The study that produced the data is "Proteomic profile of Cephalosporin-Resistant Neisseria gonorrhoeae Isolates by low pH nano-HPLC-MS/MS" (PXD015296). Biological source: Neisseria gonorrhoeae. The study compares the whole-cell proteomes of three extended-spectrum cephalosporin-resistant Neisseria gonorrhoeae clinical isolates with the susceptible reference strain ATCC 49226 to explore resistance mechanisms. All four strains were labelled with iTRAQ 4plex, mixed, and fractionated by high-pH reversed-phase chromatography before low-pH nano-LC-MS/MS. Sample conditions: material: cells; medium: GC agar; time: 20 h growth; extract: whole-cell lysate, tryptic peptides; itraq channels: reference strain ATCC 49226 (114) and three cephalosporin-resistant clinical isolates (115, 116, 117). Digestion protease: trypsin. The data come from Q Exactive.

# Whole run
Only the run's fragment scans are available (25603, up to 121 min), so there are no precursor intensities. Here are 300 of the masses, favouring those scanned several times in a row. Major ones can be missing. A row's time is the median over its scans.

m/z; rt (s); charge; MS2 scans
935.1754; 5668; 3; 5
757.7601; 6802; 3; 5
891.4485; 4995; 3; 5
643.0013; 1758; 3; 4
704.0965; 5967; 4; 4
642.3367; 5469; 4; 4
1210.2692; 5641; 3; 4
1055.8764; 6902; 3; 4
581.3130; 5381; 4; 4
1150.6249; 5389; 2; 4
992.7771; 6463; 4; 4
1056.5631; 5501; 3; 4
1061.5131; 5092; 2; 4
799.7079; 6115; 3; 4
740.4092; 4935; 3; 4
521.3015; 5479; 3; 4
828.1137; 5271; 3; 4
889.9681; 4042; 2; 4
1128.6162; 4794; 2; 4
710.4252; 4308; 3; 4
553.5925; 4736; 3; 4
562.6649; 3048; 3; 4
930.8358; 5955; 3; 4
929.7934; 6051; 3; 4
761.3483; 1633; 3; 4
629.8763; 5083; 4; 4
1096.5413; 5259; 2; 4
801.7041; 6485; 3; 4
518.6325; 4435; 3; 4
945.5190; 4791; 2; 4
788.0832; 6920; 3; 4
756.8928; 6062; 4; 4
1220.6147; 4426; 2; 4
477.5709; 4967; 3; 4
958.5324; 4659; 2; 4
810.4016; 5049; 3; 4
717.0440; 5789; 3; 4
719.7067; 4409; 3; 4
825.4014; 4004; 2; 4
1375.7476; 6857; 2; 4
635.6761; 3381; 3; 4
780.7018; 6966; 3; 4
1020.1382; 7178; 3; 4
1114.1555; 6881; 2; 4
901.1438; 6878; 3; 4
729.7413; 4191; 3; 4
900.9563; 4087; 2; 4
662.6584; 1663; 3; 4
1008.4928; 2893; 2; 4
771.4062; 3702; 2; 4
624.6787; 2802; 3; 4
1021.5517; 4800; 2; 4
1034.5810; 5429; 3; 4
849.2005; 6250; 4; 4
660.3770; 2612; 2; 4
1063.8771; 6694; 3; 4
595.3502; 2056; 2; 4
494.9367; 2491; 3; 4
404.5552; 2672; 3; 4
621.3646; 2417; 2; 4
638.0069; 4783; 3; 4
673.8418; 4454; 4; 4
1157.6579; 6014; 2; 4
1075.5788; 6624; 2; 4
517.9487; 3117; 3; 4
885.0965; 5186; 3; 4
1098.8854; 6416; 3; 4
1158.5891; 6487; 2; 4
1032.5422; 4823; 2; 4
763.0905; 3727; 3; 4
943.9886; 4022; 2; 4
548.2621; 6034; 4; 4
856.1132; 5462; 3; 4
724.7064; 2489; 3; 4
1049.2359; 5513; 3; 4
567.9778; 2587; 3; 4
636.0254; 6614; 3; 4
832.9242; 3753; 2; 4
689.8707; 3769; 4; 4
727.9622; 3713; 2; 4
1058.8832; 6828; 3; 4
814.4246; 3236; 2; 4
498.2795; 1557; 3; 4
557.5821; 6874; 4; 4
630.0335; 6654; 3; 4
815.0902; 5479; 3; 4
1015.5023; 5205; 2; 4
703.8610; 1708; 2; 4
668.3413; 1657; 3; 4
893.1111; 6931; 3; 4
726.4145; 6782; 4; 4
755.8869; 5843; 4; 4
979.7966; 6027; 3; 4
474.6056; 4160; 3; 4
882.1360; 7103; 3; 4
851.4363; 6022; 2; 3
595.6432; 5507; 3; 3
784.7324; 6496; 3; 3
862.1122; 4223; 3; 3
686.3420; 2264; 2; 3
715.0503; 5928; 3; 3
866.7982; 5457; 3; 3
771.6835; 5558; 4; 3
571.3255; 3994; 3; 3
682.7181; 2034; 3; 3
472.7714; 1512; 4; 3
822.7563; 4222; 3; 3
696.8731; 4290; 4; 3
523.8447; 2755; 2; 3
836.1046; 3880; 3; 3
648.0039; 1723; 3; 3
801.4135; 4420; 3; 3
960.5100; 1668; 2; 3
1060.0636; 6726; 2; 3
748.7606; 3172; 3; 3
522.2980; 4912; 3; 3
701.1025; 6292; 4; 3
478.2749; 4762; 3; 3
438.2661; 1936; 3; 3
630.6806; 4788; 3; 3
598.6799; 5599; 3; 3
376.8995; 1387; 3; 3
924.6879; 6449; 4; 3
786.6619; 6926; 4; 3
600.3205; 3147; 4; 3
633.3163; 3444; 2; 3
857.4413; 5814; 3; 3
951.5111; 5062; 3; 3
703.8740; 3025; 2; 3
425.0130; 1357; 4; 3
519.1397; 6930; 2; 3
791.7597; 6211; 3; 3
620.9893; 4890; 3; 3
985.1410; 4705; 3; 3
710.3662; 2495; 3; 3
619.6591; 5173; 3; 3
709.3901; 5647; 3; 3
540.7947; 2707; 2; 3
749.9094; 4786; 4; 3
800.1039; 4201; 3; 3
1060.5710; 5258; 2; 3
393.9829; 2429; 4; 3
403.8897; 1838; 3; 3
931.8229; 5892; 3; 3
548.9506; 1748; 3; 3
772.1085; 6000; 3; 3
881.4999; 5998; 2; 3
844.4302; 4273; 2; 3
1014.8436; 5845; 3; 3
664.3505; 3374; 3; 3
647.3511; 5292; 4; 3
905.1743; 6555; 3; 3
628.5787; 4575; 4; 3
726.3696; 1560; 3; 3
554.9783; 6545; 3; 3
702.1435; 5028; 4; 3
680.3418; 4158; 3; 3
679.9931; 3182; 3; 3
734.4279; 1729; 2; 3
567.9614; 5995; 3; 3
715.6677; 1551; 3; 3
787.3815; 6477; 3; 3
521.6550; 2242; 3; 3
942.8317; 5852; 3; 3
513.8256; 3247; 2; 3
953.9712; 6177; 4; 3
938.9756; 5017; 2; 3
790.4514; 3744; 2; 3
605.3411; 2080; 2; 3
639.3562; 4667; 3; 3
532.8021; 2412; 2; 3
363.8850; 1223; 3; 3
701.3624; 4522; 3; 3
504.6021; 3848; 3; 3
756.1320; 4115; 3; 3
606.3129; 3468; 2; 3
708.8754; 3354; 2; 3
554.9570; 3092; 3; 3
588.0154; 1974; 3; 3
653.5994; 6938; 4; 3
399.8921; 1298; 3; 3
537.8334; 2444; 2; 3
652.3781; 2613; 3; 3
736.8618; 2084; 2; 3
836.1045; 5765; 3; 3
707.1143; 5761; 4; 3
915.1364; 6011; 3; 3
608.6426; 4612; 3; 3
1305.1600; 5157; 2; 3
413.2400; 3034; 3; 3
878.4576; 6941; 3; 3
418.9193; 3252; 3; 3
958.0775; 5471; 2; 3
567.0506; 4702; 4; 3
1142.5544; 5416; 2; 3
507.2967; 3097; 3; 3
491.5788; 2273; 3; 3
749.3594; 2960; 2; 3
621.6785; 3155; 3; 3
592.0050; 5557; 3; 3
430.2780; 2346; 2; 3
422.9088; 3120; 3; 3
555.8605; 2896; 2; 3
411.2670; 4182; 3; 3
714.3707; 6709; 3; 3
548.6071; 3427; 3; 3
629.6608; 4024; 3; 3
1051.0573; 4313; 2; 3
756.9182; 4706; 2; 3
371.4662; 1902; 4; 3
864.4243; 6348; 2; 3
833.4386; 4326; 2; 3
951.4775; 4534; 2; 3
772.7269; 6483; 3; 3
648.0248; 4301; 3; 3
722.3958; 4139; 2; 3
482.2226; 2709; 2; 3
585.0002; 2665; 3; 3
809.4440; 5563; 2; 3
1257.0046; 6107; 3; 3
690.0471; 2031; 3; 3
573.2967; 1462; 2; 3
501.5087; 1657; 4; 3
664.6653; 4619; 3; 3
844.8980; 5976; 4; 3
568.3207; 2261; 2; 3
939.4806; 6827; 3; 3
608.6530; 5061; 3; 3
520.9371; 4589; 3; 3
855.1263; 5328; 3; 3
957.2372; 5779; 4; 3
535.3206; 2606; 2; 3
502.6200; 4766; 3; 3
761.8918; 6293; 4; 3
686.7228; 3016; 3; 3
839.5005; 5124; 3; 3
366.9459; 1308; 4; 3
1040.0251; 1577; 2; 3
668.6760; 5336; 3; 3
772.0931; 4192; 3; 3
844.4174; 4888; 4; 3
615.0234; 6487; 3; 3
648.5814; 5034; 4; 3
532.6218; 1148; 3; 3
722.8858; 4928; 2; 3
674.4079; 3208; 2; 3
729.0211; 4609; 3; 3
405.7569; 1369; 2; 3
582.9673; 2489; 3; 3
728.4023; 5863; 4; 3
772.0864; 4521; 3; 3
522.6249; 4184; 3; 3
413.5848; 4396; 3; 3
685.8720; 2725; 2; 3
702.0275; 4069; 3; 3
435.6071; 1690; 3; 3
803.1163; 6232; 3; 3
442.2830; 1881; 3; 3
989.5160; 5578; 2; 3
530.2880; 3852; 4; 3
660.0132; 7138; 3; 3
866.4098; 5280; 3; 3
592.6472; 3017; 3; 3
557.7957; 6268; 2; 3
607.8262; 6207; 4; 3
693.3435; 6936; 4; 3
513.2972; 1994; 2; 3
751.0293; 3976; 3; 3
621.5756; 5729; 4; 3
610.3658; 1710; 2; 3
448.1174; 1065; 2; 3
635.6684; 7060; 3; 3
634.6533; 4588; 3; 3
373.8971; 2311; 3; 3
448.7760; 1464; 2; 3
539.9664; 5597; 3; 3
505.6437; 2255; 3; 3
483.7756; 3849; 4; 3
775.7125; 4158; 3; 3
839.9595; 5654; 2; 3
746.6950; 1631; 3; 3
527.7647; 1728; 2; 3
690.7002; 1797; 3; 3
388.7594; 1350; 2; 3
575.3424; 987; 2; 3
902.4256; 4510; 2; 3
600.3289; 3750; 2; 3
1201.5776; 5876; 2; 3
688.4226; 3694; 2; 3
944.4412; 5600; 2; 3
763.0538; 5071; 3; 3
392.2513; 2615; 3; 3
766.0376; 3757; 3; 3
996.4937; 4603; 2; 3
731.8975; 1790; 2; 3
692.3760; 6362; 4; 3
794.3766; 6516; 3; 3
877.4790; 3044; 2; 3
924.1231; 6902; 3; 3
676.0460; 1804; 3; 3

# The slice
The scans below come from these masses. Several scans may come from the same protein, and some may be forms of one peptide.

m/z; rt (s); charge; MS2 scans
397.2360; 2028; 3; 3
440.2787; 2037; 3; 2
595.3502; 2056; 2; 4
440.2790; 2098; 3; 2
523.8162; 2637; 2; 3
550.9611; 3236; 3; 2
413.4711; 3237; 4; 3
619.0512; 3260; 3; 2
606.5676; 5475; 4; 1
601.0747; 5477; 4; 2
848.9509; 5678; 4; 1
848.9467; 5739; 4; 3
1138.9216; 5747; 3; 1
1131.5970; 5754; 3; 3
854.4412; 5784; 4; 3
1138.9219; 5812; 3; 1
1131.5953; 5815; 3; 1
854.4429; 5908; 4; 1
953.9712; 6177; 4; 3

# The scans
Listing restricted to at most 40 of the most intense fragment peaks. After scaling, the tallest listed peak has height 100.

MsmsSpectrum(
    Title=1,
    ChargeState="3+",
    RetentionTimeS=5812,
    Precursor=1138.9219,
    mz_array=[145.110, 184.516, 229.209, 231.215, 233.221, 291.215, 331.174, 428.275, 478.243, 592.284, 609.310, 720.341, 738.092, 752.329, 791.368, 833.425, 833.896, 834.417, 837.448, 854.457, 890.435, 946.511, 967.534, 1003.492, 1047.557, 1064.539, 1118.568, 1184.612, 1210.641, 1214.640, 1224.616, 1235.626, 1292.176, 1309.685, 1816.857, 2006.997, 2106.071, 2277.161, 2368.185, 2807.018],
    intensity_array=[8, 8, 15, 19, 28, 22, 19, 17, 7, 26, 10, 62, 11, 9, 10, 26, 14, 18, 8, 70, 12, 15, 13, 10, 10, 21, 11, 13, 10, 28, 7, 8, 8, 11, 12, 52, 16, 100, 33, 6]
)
Identified fragments: 145.110 = whole tag | 291.215 = y1 | 331.174 = b2 | 428.275 = y2 | 478.243 = b3 | 592.284 = b4 | 720.341 = b5 | 833.425 = b6 | 837.448 = y7-NH3 | 854.457 = y7 | 946.511 = b7 | 967.534 = y8 | 1047.557 = b8 | 1184.612 = y22 2+ | 1210.641 = y10 | 1309.685 = y11 | 2006.997 = b18 | 2106.071 = b19 | 2368.185 = y22
Match: [iTRAQ4plex]-ADFNQILTPGDVDGGIINVVNEIPAGSNHK[iTRAQ4plex], carrying a sodium ion in place of a proton (+21.982 Da) at an undetermined site
Chance of being right: 0.40
Other contenders: nothing close

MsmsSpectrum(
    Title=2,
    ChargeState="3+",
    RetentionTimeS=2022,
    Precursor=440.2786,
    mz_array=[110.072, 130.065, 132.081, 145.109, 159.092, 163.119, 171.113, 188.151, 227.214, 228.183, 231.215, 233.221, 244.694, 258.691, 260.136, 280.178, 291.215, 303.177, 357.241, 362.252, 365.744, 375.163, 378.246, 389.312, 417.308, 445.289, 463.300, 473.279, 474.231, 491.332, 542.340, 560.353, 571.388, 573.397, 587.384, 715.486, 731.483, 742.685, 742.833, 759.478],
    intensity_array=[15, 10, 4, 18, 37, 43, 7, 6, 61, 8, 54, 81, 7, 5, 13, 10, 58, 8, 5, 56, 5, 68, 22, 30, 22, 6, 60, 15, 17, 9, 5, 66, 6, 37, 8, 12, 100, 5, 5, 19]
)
Identified fragments: 145.109 = whole tag | 159.092 = immonium W | 258.691 = b2 2+ | 291.215 = y1 | 362.252 = y2 | 389.312 = a1 | 417.308 = b1 | 445.289 = y3-H2O | 463.300 = y3 | 542.340 = y4-H2O | 560.353 = y4 | 573.397 = b3 | 731.483 = a4 | 759.478 = b4
Match: [iTRAQ4plex]-K[iTRAQ4plex]VGWPTAK[iTRAQ4plex]
Chance of being right: 0.99
Other contenders: nothing close

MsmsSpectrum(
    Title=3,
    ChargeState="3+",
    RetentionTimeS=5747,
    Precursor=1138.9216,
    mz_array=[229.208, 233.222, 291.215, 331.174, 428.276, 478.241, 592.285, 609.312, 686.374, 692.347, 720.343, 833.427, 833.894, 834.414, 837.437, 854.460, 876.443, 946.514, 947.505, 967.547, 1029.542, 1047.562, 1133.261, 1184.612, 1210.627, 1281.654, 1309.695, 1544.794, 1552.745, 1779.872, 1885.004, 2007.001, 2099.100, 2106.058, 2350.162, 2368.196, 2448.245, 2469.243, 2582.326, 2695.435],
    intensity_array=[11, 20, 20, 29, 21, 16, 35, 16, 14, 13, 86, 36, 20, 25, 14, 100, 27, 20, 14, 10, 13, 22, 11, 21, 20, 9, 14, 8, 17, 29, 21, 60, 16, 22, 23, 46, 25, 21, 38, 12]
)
Identified fragments: 291.215 = y1 | 331.174 = b2 | 428.276 = y2 | 478.241 = b3 | 592.285 = b4 | 686.374 = y5 | 692.347 = a5 | 720.343 = b5 | 833.427 = b6 | 837.437 = y7-NH3 | 854.460 = y7 | 946.514 = b7 | 967.547 = y8 | 1029.542 = b8-H2O | 1047.562 = b8 | 1133.261 = parent-NH3 3+ | 1184.612 = y22 2+ | 1210.627 = y10 | 1309.695 = y11 | 1552.745 = b13 | 1779.872 = b16 | 2007.001 = b18 | 2106.058 = b19 | 2350.162 = y22-H2O | 2368.196 = y22 | 2448.245 = b22 | 2469.243 = y23 | 2582.326 = y24 | 2695.435 = y25
Match: [iTRAQ4plex]-ADFNQILTPGDVDGGIINVVNEIPAGSNHK[iTRAQ4plex] + a sodium ion in place of a proton (+21.982 Da) (site open)
Chance of being right: 0.90
Other contenders: nothing close

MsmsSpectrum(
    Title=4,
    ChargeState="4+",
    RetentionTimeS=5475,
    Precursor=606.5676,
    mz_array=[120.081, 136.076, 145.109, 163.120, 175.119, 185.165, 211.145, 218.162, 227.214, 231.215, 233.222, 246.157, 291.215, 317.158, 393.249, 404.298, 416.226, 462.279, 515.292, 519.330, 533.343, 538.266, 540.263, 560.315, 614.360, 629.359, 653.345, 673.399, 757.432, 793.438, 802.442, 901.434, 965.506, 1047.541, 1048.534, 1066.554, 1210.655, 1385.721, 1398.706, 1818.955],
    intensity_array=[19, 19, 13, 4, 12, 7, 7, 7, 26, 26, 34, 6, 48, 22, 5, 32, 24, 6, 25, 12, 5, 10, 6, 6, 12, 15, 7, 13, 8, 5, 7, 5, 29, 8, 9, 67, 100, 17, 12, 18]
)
Identified fragments: 120.081 = immonium F | 136.076 = immonium Y | 145.109 = whole tag | 291.215 = y1 | 317.158 = b2 | 404.298 = y2 | 416.226 = b3 | 515.292 = b4 | 614.360 = b5 | 1385.721 = y10
Match: [iTRAQ4plex]-GDVVVFNYPLQPEMTYIK[iTRAQ4plex] with a sodium ion in place of a proton (+21.982 Da) (unlocalised)
Chance of being right: 0.40
Other contenders: nothing close

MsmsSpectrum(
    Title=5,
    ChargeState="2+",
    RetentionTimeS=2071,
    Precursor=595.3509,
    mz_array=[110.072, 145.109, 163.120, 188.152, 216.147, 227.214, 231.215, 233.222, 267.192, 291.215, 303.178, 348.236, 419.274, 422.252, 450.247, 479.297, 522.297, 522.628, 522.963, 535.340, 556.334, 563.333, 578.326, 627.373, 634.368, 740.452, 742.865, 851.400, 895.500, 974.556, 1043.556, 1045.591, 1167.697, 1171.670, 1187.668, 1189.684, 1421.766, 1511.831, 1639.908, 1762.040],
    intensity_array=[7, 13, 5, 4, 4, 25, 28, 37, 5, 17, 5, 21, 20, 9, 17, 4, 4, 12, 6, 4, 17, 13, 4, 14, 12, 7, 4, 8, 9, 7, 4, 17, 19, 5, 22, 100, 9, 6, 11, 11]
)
Identified fragments: 110.072 = immonium H | 145.109 = whole tag | 188.152 = a1 | 216.147 = b1 | 291.215 = y1 | 303.178 = b2 | 348.236 = y2 | 419.274 = y3 | 422.252 = a3 | 450.247 = b3 | 535.340 = a4 | 556.334 = y4 | 563.333 = b4 | 627.373 = y5 | 634.368 = b5 | 740.452 = y6 | 974.556 = y8
Match: [iTRAQ4plex]-ASFLAHAGK[iTRAQ4plex]
Chance of being right: 0.99
Other contenders: nothing close

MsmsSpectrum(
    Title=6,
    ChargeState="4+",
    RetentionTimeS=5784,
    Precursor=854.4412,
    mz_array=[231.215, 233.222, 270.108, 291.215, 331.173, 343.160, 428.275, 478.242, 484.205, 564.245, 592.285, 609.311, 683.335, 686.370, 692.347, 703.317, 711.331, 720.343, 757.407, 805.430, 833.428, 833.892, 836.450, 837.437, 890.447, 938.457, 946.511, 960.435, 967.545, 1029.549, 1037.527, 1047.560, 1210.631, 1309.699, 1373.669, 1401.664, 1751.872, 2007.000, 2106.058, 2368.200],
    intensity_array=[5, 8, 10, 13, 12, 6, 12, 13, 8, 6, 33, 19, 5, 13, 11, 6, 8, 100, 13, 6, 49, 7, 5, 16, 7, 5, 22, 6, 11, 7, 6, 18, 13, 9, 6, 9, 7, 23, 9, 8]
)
Same neutral mass as scan 3, in a different charge state. Recurring here: scan 3's b19, y1, y2, y5, y8, y10, y11 and y22.
Identified fragments: 291.215 = y1 | 331.173 = b2 | 343.160 = int. VNE | 428.275 = y2 | 478.242 = b3 | 592.285 = b4 | 686.370 = y5 | 692.347 = a5 | 703.317 = b5-NH3 | 720.343 = b5 | 757.407 = y6 | 805.430 = a6 | 833.428 = b6 | 836.450 = y7-H2O | 837.437 = y7-NH3 | 946.511 = b7 | 967.545 = y8 | 1029.549 = b8-H2O | 1047.560 = b8 | 1210.631 = y10 | 1309.699 = y11 | 2007.000 = b18 | 2106.058 = b19 | 2368.200 = y22
Match: [iTRAQ4plex]-ADFNQILTPGDVDGGIINVVNEIPAGSNHK[iTRAQ4plex] plus a sodium ion in place of a proton (+21.982 Da), site not determined
Chance of being right: 0.90
Other contenders: nothing close

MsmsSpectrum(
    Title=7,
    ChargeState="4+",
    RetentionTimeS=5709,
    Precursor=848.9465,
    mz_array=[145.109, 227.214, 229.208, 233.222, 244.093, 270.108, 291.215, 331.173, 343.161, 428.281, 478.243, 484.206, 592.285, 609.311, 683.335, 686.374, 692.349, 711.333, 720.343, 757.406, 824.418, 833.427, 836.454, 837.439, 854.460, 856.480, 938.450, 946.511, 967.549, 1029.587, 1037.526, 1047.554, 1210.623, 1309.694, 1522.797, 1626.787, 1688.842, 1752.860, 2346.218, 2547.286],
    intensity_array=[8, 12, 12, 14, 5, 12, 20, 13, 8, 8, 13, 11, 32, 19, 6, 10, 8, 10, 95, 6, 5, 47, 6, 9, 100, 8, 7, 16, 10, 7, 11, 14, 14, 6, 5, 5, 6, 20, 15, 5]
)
Relative to scan 6, the neutral mass is about 21.98 Da lighter. Shared peaks include scan 6's b7, b8, y1, y5, y6, y8, y10 and y11. Shifted by that mass: scan 6's y22 to 2346.218.
Identified fragments: 145.109 = whole tag | 244.093 = int. NE | 270.108 = int. PGD | 291.215 = y1 | 331.173 = b2 | 343.161 = int. VNE | 478.243 = b3 | 484.206 = int. PGDVD | 592.285 = b4 | 686.374 = y5 | 692.349 = a5 | 720.343 = b5 | 757.406 = y6 | 833.427 = b6 | 836.454 = y7-H2O | 837.439 = y7-NH3 | 854.460 = y7 | 946.511 = b7 | 967.549 = y8 | 1047.554 = b8 | 1210.623 = y10 | 1309.694 = y11 | 1522.797 = y13 | 1626.787 = b15-H2O | 2346.218 = y22
Match: [iTRAQ4plex]-ADFNQILTPGDVDGGIINVVNEIPAGSNHK[iTRAQ4plex]
Chance of being right: 0.99
Other contenders: nothing close

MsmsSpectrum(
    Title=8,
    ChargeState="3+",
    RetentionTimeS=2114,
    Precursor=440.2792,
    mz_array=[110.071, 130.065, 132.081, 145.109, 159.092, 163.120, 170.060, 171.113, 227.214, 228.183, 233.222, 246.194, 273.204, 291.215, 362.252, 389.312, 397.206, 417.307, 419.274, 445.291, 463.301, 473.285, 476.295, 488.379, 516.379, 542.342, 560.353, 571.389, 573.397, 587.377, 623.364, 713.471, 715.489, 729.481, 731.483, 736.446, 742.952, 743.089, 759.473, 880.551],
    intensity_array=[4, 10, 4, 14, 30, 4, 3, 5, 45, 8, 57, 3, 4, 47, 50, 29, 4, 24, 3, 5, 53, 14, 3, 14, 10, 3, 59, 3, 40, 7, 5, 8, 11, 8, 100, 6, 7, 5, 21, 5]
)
Same precursor as scan 2, but 2 min later. Shared peaks include scan 2's b1, b3, b4, y1, y2, y3 and y4.
Identified fragments: 145.109 = whole tag | 159.092 = immonium W | 273.204 = y1-H2O | 291.215 = y1 | 362.252 = y2 | 389.312 = a1 | 417.307 = b1 | 445.291 = y3-H2O | 463.301 = y3 | 488.379 = a2 | 516.379 = b2 | 542.342 = y4-H2O | 560.353 = y4 | 573.397 = b3 | 731.483 = a4 | 759.473 = b4
Match: [iTRAQ4plex]-K[iTRAQ4plex]VGWPTAK[iTRAQ4plex]
Chance of being right: 0.99
Other contenders: nothing close

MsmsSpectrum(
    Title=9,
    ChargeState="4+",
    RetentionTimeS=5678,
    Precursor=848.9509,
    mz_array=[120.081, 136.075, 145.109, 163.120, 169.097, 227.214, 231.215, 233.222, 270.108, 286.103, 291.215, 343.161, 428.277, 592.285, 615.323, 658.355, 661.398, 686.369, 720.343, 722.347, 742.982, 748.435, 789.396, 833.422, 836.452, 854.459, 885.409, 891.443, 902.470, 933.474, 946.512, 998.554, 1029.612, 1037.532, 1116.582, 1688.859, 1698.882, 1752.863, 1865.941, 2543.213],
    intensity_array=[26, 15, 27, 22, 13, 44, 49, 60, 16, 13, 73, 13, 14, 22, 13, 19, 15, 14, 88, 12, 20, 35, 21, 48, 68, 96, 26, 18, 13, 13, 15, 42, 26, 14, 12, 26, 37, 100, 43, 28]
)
Same precursor as scan 7. Recurring here: that scan's b4, b5, b6, b7, y1, y5 and y7.
Identified fragments: 120.081 = immonium F | 145.109 = whole tag | 270.108 = int. PGD | 291.215 = y1 | 343.161 = int. VNE | 428.277 = y2 | 592.285 = b4 | 686.369 = y5 | 720.343 = b5 | 833.422 = b6 | 836.452 = y7-H2O | 854.459 = y7 | 946.512 = b7 | 1116.582 = y21-NH3 2+
Match: [iTRAQ4plex]-ADFNQILTPGDVDGGIINVVNEIPAGSNHK[iTRAQ4plex]
Chance of being right: 0.90
Other contenders: nothing close

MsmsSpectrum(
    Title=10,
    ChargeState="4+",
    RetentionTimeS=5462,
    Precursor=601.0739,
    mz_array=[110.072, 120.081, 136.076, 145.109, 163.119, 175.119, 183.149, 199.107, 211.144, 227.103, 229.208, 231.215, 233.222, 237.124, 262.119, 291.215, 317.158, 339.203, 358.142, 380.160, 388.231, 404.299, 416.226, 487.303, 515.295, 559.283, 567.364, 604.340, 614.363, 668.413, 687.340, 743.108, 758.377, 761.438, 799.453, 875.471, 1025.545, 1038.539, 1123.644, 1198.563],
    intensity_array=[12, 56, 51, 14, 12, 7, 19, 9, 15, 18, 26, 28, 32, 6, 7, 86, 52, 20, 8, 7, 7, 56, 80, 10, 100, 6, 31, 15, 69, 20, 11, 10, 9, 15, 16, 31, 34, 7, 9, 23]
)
Identified fragments: 120.081 = immonium F | 136.076 = immonium Y | 145.109 = whole tag | 183.149 = int. PL-CO | 199.107 = int. PE-CO | 211.144 = int. PL | 227.103 = int. PE | 262.119 = int. FN | 291.215 = y1 | 317.158 = b2 | 339.203 = int. PLQ | 358.142 = int. PEM | 388.231 = a3 | 404.299 = y2 | 416.226 = b3 | 487.303 = a4 | 515.295 = b4 | 567.364 = y3 | 614.363 = b5 | 668.413 = y4 | 761.438 = b6 | 799.453 = y5 | 875.471 = b7 | 1025.545 = y7 | 1038.539 = b8
Match: [iTRAQ4plex]-GDVVVFNYPLQPEMTYIK[iTRAQ4plex]
Chance of being right: 0.99
Other contenders: nothing close

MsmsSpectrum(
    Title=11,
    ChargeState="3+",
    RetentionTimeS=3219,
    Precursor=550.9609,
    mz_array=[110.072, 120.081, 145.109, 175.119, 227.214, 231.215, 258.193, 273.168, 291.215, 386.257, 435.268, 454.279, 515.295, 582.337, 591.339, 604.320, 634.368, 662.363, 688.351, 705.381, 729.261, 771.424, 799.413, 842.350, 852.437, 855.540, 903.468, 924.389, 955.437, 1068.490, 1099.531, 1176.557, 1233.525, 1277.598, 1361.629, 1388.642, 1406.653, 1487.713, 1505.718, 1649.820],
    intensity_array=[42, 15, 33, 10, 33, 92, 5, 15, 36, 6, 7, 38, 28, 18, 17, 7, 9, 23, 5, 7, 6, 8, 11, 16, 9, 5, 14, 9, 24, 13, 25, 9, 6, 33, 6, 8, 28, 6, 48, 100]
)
Identified fragments: 110.072 = immonium H | 120.081 = immonium F | 145.109 = whole tag | 273.168 = b1 | 291.215 = y1 | 386.257 = b2 | 454.279 = y2 | 515.295 = b3 | 591.339 = y3 | 634.368 = a4 | 662.363 = b4 | 688.351 = y4-NH3 | 705.381 = y4
Match: [iTRAQ4plex]-QIEFHFNHYK[iTRAQ4plex]
Chance of being right: 0.99
Other contenders: nothing close

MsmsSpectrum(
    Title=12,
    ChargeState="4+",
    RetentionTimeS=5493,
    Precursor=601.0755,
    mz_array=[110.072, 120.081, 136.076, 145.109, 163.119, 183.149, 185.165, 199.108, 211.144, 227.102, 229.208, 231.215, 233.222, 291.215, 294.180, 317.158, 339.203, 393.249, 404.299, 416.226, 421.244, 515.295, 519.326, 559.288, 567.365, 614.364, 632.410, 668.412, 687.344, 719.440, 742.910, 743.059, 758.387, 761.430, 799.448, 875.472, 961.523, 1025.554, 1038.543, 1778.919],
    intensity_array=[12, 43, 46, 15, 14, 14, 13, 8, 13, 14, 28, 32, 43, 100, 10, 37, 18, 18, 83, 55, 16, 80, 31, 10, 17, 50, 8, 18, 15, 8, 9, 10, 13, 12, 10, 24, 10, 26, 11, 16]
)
Same precursor as scan 10. Shared peaks include that scan's b7, b8, y1, y2, y3, y4, y5 and y7.
Identified fragments: 120.081 = immonium F | 136.076 = immonium Y | 145.109 = whole tag | 183.149 = int. PL-CO | 199.108 = int. PE-CO | 211.144 = int. PL | 227.102 = int. PE | 291.215 = y1 | 317.158 = b2 | 339.203 = int. PLQ | 404.299 = y2 | 416.226 = b3 | 515.295 = b4 | 567.365 = y3 | 614.364 = b5 | 668.412 = y4 | 761.430 = b6 | 799.448 = y5 | 875.472 = b7 | 1025.554 = y7 | 1038.543 = b8
Match: [iTRAQ4plex]-GDVVVFNYPLQPEMTYIK[iTRAQ4plex]
Chance of being right: 0.99
Other contenders: nothing close

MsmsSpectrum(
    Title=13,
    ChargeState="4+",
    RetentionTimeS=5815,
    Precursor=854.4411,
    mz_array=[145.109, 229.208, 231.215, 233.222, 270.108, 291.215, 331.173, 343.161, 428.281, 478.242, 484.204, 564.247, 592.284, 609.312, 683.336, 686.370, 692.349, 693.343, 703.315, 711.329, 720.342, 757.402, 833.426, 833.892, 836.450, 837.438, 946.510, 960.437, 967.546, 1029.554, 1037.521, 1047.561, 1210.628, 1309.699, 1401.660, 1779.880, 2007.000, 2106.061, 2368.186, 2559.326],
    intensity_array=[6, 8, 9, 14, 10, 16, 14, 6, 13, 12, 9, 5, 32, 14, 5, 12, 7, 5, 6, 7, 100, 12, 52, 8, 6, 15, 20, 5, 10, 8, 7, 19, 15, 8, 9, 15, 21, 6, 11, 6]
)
Same precursor as scan 6. A modification may sit on another residue here, which would move the fragments between the two sites. Shared peaks include scan 6's b19, y1, y5, y6, y8, y10, y11 and y22.
Identified fragments: 145.109 = whole tag | 270.108 = int. PGD | 291.215 = y1 | 331.173 = b2 | 343.161 = int. VNE | 478.242 = b3 | 592.284 = b4 | 686.370 = y5 | 692.349 = a5 | 703.315 = b5-NH3 | 720.342 = b5 | 757.402 = y6 | 833.426 = b6 | 836.450 = y7-H2O | 837.438 = y7-NH3 | 946.510 = b7 | 967.546 = y8 | 1029.554 = b8-H2O | 1047.561 = b8 | 1210.628 = y10 | 1309.699 = y11 | 2007.000 = b18 | 2106.061 = b19 | 2368.186 = y22
Match: [iTRAQ4plex]-ADFNQILTPGDVDGGIINVVNEIPAGSNHK[iTRAQ4plex] plus a sodium ion in place of a proton (+21.982 Da), site not determined
Chance of being right: 0.90
Other contenders: nothing close

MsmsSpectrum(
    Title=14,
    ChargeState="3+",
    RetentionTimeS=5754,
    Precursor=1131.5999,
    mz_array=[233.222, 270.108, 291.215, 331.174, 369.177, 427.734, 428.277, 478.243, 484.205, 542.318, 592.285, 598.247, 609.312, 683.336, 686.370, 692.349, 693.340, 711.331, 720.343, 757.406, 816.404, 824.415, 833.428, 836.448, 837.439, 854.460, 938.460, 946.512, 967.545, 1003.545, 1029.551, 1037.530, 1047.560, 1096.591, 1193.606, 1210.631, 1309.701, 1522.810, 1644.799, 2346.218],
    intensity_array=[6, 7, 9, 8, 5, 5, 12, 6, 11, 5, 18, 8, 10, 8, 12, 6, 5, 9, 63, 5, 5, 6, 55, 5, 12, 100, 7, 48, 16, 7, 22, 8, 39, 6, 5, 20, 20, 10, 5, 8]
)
The same neutral mass as scan 9, at another charge. Recurring here: that scan's b4, b5, b6, b7, y1, y2, y5 and y7.
Identified fragments: 270.108 = int. PGD | 291.215 = y1 | 331.174 = b2 | 369.177 = int. PGDV | 427.734 = y7 2+ | 428.277 = y2 | 478.243 = b3 | 484.205 = int. PGDVD | 542.318 = y3 | 592.285 = b4 | 686.370 = y5 | 692.349 = a5 | 720.343 = b5 | 757.406 = y6 | 816.404 = b6-NH3 | 833.428 = b6 | 836.448 = y7-H2O | 837.439 = y7-NH3 | 854.460 = y7 | 946.512 = b7 | 967.545 = y8 | 1029.551 = b8-H2O | 1047.560 = b8 | 1096.591 = y9 | 1193.606 = y10-NH3 | 1210.631 = y10 | 1309.701 = y11 | 1522.810 = y13 | 1644.799 = b15 | 2346.218 = y22
Match: [iTRAQ4plex]-ADFNQILTPGDVDGGIINVVNEIPAGSNHK[iTRAQ4plex]
Chance of being right: 0.99
Other contenders: nothing close

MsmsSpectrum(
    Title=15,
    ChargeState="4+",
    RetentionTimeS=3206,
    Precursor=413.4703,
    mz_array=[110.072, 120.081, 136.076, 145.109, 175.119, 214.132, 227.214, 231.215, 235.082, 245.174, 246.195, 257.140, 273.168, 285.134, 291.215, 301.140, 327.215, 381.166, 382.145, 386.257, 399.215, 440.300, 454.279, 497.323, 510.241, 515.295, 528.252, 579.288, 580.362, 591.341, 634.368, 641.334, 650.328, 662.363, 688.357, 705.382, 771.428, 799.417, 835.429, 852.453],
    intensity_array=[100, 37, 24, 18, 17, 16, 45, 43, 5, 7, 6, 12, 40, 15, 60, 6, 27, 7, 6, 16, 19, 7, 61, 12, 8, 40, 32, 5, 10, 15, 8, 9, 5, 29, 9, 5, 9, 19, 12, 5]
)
Same neutral mass as scan 11, at another charge and at about the same time. The peaks in common include scan 11's b1, b2, b3, b4, y1, y2, y3 and y4.
Identified fragments: 110.072 = immonium H | 120.081 = immonium F | 136.076 = immonium Y | 145.109 = whole tag | 245.174 = a1 | 257.140 = int. FH-CO | 273.168 = b1 | 285.134 = int. FH | 291.215 = y1 | 386.257 = b2 | 454.279 = y2 | 515.295 = b3 | 591.341 = y3 | 634.368 = a4 | 662.363 = b4 | 688.357 = y4-NH3 | 705.382 = y4 | 771.428 = a5 | 799.417 = b5 | 835.429 = y5-NH3 | 852.453 = y5
Match: [iTRAQ4plex]-QIEFHFNHYK[iTRAQ4plex]
Chance of being right: 0.99
Other contenders: nothing close

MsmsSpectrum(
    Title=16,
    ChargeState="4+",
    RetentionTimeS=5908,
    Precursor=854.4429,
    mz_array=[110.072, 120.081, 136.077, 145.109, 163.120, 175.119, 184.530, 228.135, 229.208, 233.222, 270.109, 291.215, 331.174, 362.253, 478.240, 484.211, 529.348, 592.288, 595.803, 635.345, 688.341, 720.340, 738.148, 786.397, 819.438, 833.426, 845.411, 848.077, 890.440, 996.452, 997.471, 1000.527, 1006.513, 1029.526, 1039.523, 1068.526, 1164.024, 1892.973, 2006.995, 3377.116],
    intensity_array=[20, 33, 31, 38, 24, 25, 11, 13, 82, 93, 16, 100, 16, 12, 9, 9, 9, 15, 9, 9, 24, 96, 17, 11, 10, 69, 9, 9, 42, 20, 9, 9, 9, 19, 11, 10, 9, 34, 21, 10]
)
Identified fragments: 110.072 = immonium H | 120.081 = immonium F | 145.109 = whole tag | 228.135 = int. IN | 270.109 = int. PGD | 291.215 = y1 | 331.174 = b2 | 478.240 = b3 | 592.288 = b4 | 720.340 = b5 | 833.426 = b6 | 1000.527 = y18 2+ | 1892.973 = b17 | 2006.995 = b18
Match: [iTRAQ4plex]-ADFNQILTPGDVDGGIINVVNEIPAGSNHK[iTRAQ4plex] with a sodium ion in place of a proton (+21.982 Da) (unlocalised)
Chance of being right: 0.40
Other contenders: nothing close

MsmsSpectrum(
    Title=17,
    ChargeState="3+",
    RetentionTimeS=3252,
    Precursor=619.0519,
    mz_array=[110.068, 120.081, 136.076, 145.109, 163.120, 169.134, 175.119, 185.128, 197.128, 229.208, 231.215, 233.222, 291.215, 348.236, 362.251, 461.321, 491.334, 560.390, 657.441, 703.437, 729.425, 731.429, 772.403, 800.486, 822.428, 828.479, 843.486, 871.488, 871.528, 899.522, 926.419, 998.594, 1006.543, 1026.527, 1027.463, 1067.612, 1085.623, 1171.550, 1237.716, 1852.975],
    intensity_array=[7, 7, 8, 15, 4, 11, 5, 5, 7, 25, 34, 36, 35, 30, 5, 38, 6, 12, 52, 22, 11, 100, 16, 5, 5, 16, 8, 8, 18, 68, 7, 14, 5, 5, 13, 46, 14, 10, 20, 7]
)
Identified fragments: 145.109 = whole tag | 169.134 = int. PV-CO | 197.128 = int. PV | 291.215 = y1 | 348.236 = y2 | 461.321 = y3 | 560.390 = y4 | 657.441 = y5 | 703.437 = a4 | 731.429 = b4 | 800.486 = a5 | 828.479 = b5 | 871.528 = a6 | 899.522 = b6 | 998.594 = b7 | 1067.612 = b8-H2O | 1085.623 = b8
Match: [iTRAQ4plex]-K[iTRAQ4plex]EGQPAVSLPVLGK[iTRAQ4plex]
Chance of being right: 0.99
Other contenders: nothing close

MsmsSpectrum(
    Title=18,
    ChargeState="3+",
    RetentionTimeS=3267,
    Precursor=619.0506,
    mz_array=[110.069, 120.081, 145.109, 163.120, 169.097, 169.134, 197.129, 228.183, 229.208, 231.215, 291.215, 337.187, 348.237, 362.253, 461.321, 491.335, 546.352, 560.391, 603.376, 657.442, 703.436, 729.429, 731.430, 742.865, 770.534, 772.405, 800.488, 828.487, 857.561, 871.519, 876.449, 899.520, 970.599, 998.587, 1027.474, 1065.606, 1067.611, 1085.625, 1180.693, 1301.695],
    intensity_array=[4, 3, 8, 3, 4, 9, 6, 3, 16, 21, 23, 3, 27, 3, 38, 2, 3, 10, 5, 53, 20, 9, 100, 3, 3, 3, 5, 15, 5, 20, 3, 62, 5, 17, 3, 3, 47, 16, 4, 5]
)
The same precursor as scan 17 and at about the same time. Recurring here: that scan's b6, b7, b8, y1, y2, y3, y4 and y5.
Identified fragments: 145.109 = whole tag | 169.097 = int. PA | 169.134 = int. PV-CO | 197.129 = int. PV | 291.215 = y1 | 348.237 = y2 | 461.321 = y3 | 546.352 = b2 | 560.391 = y4 | 603.376 = b3 | 657.442 = y5 | 703.436 = a4 | 731.430 = b4 | 770.534 = y6 | 800.488 = a5 | 828.487 = b5 | 857.561 = y7 | 899.520 = b6 | 970.599 = a7 | 998.587 = b7 | 1067.611 = b8-H2O | 1085.625 = b8 | 1180.693 = b9-H2O
Match: [iTRAQ4plex]-K[iTRAQ4plex]EGQPAVSLPVLGK[iTRAQ4plex]
Chance of being right: 0.99
Other contenders: nothing close

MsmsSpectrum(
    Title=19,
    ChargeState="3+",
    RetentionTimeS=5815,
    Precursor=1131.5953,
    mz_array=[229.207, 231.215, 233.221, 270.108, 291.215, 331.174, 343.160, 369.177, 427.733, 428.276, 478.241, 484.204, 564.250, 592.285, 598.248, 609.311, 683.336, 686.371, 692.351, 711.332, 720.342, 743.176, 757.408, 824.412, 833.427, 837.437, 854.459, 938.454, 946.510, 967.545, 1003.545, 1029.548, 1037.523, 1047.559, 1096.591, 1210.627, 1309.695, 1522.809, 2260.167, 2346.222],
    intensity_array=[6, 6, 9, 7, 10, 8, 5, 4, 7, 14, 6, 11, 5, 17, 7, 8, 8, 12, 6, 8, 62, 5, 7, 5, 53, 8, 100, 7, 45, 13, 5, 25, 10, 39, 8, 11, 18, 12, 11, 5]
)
The same neutral mass as scan 7, in a different charge state, but 2 min later. Shared peaks include scan 7's y5, y6, y7, y8, y10, y11, y13 and y22.
Identified fragments: 270.108 = int. PGD | 291.215 = y1 | 331.174 = b2 | 343.160 = int. VNE | 369.177 = int. PGDV | 427.733 = y7 2+ | 428.276 = y2 | 478.241 = b3 | 484.204 = int. PGDVD | 564.250 = int. PAGSNH | 592.285 = b4 | 686.371 = y5 | 692.351 = a5 | 720.342 = b5 | 757.408 = y6 | 833.427 = b6 | 837.437 = y7-NH3 | 854.459 = y7 | 946.510 = b7 | 967.545 = y8 | 1029.548 = b8-H2O | 1047.559 = b8 | 1096.591 = y9 | 1210.627 = y10 | 1309.695 = y11 | 1522.809 = y13 | 2346.222 = y22
Match: [iTRAQ4plex]-ADFNQILTPGDVDGGIINVVNEIPAGSNHK[iTRAQ4plex]
Chance of being right: 0.99
Other contenders: nothing close

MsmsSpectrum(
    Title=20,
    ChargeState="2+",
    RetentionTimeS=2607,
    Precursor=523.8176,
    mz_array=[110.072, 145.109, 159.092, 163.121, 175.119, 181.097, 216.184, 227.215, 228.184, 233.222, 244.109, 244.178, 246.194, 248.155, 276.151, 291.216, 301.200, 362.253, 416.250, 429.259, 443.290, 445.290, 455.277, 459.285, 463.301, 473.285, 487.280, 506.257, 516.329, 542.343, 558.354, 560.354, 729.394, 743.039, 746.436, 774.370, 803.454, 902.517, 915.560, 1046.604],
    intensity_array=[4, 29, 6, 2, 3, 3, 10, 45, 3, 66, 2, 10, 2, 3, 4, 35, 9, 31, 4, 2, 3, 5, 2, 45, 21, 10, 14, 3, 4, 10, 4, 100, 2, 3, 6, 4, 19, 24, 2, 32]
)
Relative to scan 2, this peptide measures about 272.19 Da lighter. Recurring here: scan 2's y1, y2, y3 and y4. Moved by the same mass: that scan's b3 to 301.200 (b2 here), b4 to 487.280 (b3 here).
Identified fragments: 145.109 = whole tag | 159.092 = immonium W | 216.184 = a1 | 244.109 = int. GW | 244.178 = b1 | 291.216 = y1 | 301.200 = b2 | 362.253 = y2 | 445.290 = y3-H2O | 459.285 = a3 | 463.301 = y3 | 487.280 = b3 | 542.343 = y4-H2O | 560.354 = y4 | 746.436 = y5 | 803.454 = y6
Match: [iTRAQ4plex]-VGWPTAK[iTRAQ4plex]
Chance of being right: 0.99
Other contenders: nothing close

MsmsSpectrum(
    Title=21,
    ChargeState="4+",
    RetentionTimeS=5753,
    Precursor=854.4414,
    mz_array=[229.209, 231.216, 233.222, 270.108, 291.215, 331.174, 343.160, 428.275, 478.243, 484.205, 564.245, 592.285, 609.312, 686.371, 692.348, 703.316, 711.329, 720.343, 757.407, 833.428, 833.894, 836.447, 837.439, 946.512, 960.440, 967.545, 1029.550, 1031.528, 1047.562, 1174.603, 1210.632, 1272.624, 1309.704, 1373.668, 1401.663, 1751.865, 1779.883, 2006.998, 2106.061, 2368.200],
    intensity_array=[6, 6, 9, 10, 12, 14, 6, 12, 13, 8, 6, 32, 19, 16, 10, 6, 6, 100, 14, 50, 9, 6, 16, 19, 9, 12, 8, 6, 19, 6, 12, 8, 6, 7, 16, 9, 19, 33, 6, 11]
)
The same precursor as scan 6. The peaks in common include scan 6's y1, y2, y5, y6, y8, y10, y11 and y22.
Identified fragments: 291.215 = y1 | 331.174 = b2 | 343.160 = int. VNE | 428.275 = y2 | 478.243 = b3 | 592.285 = b4 | 686.371 = y5 | 692.348 = a5 | 703.316 = b5-NH3 | 720.343 = b5 | 757.407 = y6 | 833.428 = b6 | 836.447 = y7-H2O | 837.439 = y7-NH3 | 946.512 = b7 | 967.545 = y8 | 1029.550 = b8-H2O | 1047.562 = b8 | 1210.632 = y10 | 1309.704 = y11 | 2006.998 = b18 | 2106.061 = b19 | 2368.200 = y22
Match: [iTRAQ4plex]-ADFNQILTPGDVDGGIINVVNEIPAGSNHK[iTRAQ4plex], carrying a sodium ion in place of a proton (+21.982 Da) at an undetermined site
Chance of being right: 0.90
Other contenders: nothing close

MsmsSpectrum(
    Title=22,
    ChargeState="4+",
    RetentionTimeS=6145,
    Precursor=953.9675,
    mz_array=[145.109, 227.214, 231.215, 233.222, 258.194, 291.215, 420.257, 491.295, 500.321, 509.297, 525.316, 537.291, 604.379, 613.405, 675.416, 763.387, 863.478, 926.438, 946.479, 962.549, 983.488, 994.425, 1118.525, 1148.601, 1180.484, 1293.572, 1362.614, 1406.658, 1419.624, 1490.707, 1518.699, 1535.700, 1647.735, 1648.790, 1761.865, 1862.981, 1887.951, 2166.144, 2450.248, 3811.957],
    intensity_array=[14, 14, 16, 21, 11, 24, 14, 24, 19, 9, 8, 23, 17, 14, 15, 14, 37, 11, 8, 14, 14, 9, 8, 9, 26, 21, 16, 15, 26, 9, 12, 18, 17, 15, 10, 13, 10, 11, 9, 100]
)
Identified fragments: none
Match: unknown

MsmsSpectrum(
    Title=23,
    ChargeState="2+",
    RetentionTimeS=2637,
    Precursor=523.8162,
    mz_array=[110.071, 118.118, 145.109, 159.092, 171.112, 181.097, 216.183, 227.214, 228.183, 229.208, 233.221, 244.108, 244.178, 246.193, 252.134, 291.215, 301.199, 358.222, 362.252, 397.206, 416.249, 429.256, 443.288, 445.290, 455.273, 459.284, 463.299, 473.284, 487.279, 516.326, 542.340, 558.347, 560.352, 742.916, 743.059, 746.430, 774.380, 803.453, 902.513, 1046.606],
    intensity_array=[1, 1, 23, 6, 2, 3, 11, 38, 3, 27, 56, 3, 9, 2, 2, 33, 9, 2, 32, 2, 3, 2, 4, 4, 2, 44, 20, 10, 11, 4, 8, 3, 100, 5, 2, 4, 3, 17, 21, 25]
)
Same precursor as scan 20. The peaks in common include scan 20's b2, b3, y1, y2, y3, y4, y5 and y6.
Identified fragments: 145.109 = whole tag | 159.092 = immonium W | 216.183 = a1 | 244.108 = int. GW | 244.178 = b1 | 291.215 = y1 | 301.199 = b2 | 362.252 = y2 | 445.290 = y3-H2O | 459.284 = a3 | 463.299 = y3 | 487.279 = b3 | 542.340 = y4-H2O | 560.352 = y4 | 746.430 = y5 | 803.453 = y6
Match: [iTRAQ4plex]-VGWPTAK[iTRAQ4plex]
Chance of being right: 0.99
Other contenders: nothing close

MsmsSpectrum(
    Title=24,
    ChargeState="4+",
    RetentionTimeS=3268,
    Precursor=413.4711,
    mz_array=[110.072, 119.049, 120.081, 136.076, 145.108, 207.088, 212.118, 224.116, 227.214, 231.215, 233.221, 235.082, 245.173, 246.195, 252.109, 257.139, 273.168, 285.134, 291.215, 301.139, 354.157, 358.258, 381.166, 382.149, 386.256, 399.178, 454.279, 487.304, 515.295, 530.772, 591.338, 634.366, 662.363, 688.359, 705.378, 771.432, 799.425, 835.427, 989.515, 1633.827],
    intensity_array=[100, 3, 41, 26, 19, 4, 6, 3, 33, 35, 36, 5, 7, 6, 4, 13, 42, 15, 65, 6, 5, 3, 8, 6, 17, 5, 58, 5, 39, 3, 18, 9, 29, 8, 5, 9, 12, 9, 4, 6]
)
Same precursor as scan 15. Recurring here: that scan's b2, b3, b4, b5, y1, y2, y3 and y4.
Identified fragments: 110.072 = immonium H | 120.081 = immonium F | 136.076 = immonium Y | 145.108 = whole tag | 224.116 = int. NH-CO | 245.173 = a1 | 252.109 = int. NH | 257.139 = int. FH-CO | 273.168 = b1 | 285.134 = int. FH | 291.215 = y1 | 358.258 = a2 | 386.256 = b2 | 399.178 = int. HFN | 454.279 = y2 | 487.304 = a3 | 515.295 = b3 | 530.772 = b7 2+ | 591.338 = y3 | 634.366 = a4 | 662.363 = b4 | 688.359 = y4-NH3 | 705.378 = y4 | 771.432 = a5 | 799.425 = b5 | 835.427 = y5-NH3 | 989.515 = y6
Match: [iTRAQ4plex]-QIEFHFNHYK[iTRAQ4plex]
Chance of being right: 0.99
Other contenders: nothing close

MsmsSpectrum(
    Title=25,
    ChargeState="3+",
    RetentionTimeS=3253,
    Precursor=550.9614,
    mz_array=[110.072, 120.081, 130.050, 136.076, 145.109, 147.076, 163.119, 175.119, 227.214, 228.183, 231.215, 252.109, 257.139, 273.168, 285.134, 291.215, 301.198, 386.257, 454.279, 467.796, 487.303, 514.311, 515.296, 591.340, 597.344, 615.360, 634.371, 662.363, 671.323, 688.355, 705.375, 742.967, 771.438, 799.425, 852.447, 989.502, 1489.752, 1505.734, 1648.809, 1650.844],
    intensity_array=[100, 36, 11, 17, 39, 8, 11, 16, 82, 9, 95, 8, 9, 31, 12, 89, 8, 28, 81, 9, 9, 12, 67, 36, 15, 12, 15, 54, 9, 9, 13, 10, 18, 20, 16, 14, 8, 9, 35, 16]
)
Same precursor as scan 11. Recurring here: scan 11's b1, b2, b3, b4, y1, y2, y3 and y4.
Identified fragments: 110.072 = immonium H | 120.081 = immonium F | 136.076 = immonium Y | 145.109 = whole tag | 252.109 = int. NH | 257.139 = int. FH-CO | 273.168 = b1 | 285.134 = int. FH | 291.215 = y1 | 386.257 = b2 | 454.279 = y2 | 487.303 = a3 | 515.296 = b3 | 591.340 = y3 | 634.371 = a4 | 662.363 = b4 | 688.355 = y4-NH3 | 705.375 = y4 | 799.425 = b5 | 852.447 = y5 | 989.502 = y6
Match: [iTRAQ4plex]-QIEFHFNHYK[iTRAQ4plex]
Chance of being right: 0.99
Other contenders: nothing close

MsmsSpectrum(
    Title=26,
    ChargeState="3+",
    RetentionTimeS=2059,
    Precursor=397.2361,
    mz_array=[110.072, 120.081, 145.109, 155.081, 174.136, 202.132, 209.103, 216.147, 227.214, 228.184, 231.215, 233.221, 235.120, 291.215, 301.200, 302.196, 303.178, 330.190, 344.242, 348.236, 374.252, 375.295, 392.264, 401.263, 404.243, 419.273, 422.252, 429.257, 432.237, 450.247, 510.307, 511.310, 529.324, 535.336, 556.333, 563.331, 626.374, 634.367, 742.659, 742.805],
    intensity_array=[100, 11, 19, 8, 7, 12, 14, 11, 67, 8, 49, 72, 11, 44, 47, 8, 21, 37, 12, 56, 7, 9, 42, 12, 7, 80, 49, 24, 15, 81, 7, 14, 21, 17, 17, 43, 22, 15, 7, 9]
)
The same neutral mass as scan 5, in a different charge state and at about the same time. The peaks in common include that scan's b2, b3, b4, b5, y1, y2, y3 and y4.
Identified fragments: 110.072 = immonium H | 120.081 = immonium F | 145.109 = whole tag | 209.103 = int. AH | 216.147 = b1 | 291.215 = y1 | 303.178 = b2 | 348.236 = y2 | 401.263 = y3-H2O | 419.273 = y3 | 422.252 = a3 | 432.237 = b3-H2O | 450.247 = b3 | 535.336 = a4 | 556.333 = y4 | 563.331 = b4 | 634.367 = b5
Match: [iTRAQ4plex]-ASFLAHAGK[iTRAQ4plex]
Chance of being right: 0.99
Other contenders: nothing close

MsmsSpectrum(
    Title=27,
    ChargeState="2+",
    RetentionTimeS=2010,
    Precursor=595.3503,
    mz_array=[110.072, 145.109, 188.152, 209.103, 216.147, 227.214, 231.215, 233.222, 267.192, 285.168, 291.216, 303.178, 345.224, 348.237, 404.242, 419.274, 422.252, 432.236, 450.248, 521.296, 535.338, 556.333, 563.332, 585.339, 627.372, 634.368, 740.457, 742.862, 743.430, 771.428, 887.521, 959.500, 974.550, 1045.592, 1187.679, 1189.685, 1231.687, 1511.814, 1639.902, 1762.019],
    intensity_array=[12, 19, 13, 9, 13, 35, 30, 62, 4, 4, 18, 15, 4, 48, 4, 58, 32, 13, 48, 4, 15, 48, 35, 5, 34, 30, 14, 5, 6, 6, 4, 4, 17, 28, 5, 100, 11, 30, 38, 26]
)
The same neutral mass as scan 26, at another charge. Recurring here: that scan's b2, b3, b4, b5, y1, y2, y3 and y4.
Identified fragments: 110.072 = immonium H | 145.109 = whole tag | 188.152 = a1 | 209.103 = int. AH | 216.147 = b1 | 285.168 = b2-H2O | 291.216 = y1 | 303.178 = b2 | 348.237 = y2 | 419.274 = y3 | 422.252 = a3 | 432.236 = b3-H2O | 450.248 = b3 | 535.338 = a4 | 556.333 = y4 | 563.332 = b4 | 627.372 = y5 | 634.368 = b5 | 740.457 = y6 | 743.430 = a6 | 771.428 = b6 | 887.521 = y7 | 974.550 = y8
Match: [iTRAQ4plex]-ASFLAHAGK[iTRAQ4plex]
Chance of being right: 0.99
Other contenders: nothing close

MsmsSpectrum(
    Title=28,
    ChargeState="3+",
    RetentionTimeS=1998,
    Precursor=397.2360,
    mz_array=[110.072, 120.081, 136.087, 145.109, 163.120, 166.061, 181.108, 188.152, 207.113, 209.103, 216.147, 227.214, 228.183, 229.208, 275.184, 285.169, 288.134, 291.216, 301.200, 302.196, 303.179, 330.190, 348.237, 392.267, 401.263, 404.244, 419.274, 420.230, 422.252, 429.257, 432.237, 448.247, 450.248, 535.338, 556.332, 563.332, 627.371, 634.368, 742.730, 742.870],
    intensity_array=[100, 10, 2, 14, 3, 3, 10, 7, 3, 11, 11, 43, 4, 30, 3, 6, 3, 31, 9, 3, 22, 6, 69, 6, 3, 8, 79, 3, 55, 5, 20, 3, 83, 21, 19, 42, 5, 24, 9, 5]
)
Same neutral mass as scan 27, in a different charge state and at about the same time. Recurring here: scan 27's b3, b4, b5, y1, y2, y3, y4 and y5.
Identified fragments: 110.072 = immonium H | 120.081 = immonium F | 145.109 = whole tag | 181.108 = int. AH-CO | 188.152 = a1 | 209.103 = int. AH | 216.147 = b1 | 275.184 = a2 | 285.169 = b2-H2O | 291.216 = y1 | 303.179 = b2 | 348.237 = y2 | 401.263 = y3-H2O | 419.274 = y3 | 422.252 = a3 | 432.237 = b3-H2O | 450.248 = b3 | 535.338 = a4 | 556.332 = y4 | 563.332 = b4 | 627.371 = y5 | 634.368 = b5
Match: [iTRAQ4plex]-ASFLAHAGK[iTRAQ4plex]
Chance of being right: 0.99
Other contenders: nothing close

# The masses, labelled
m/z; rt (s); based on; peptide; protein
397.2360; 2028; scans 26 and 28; [iTRAQ4plex]-ASFLAHAGK[iTRAQ4plex]; cstA
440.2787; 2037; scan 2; [iTRAQ4plex]-K[iTRAQ4plex]VGWPTAK[iTRAQ4plex]; cstA
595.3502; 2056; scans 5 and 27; [iTRAQ4plex]-ASFLAHAGK[iTRAQ4plex]; cstA
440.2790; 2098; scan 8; [iTRAQ4plex]-K[iTRAQ4plex]VGWPTAK[iTRAQ4plex]; cstA
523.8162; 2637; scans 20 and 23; [iTRAQ4plex]-VGWPTAK[iTRAQ4plex]; cstA
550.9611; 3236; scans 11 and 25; [iTRAQ4plex]-QIEFHFNHYK[iTRAQ4plex]; ppa
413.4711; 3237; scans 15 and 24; [iTRAQ4plex]-QIEFHFNHYK[iTRAQ4plex]; ppa
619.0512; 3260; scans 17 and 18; [iTRAQ4plex]-K[iTRAQ4plex]EGQPAVSLPVLGK[iTRAQ4plex]; lepB
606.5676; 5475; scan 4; [iTRAQ4plex]-GDVVVFNYPLQPEMTYIK[iTRAQ4plex] with a sodium ion in place of a proton (+21.982 Da); the site is not settled (only a guess); lepB, if the peptide is right
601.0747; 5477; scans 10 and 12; [iTRAQ4plex]-GDVVVFNYPLQPEMTYIK[iTRAQ4plex]; lepB
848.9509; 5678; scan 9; [iTRAQ4plex]-ADFNQILTPGDVDGGIINVVNEIPAGSNHK[iTRAQ4plex]; ppa
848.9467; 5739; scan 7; [iTRAQ4plex]-ADFNQILTPGDVDGGIINVVNEIPAGSNHK[iTRAQ4plex]; ppa
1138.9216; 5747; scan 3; [iTRAQ4plex]-ADFNQILTPGDVDGGIINVVNEIPAGSNHK[iTRAQ4plex] + a sodium ion in place of a proton (+21.982 Da) (site open); ppa
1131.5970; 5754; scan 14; [iTRAQ4plex]-ADFNQILTPGDVDGGIINVVNEIPAGSNHK[iTRAQ4plex]; ppa
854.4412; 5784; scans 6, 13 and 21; [iTRAQ4plex]-ADFNQILTPGDVDGGIINVVNEIPAGSNHK[iTRAQ4plex] + a sodium ion in place of a proton (+21.982 Da) (site open); ppa
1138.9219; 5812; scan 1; [iTRAQ4plex]-ADFNQILTPGDVDGGIINVVNEIPAGSNHK[iTRAQ4plex] with a sodium ion in place of a proton (+21.982 Da) (unlocalised) (only a guess); ppa, if the peptide is right
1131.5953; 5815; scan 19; [iTRAQ4plex]-ADFNQILTPGDVDGGIINVVNEIPAGSNHK[iTRAQ4plex]; ppa
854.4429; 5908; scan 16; [iTRAQ4plex]-ADFNQILTPGDVDGGIINVVNEIPAGSNHK[iTRAQ4plex] with a sodium ion in place of a proton (+21.982 Da) (unlocalised) (only a guess); ppa, if the peptide is right
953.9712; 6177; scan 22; not assigned; -

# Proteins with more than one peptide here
- Scans 2, 5, 8, 20, 23, 26, 27 and 28: 3 peptides of Carbon starvation protein A (cstA, A0A1D3G5U4). These scans cover residues 603-611 and 668-675 of its 693 residues.
- Scans 3, 6, 7, 9, 11, 13, 14, 15, 19, 21, 24 and 25: 2 peptides of Inorganic pyrophosphatase (ppa, A0A1D3IZ32). These scans cover residues 2-31 and 134-143 of its 177 residues. Scans 1 and 16 may belong here too.
- Scans 10, 12, 17 and 18: 2 peptides of Signal peptidase I (lepB, A0AB38HP99). These scans cover residues 161-178 and 241-254 of its 339 residues. Scan 4 may belong here too.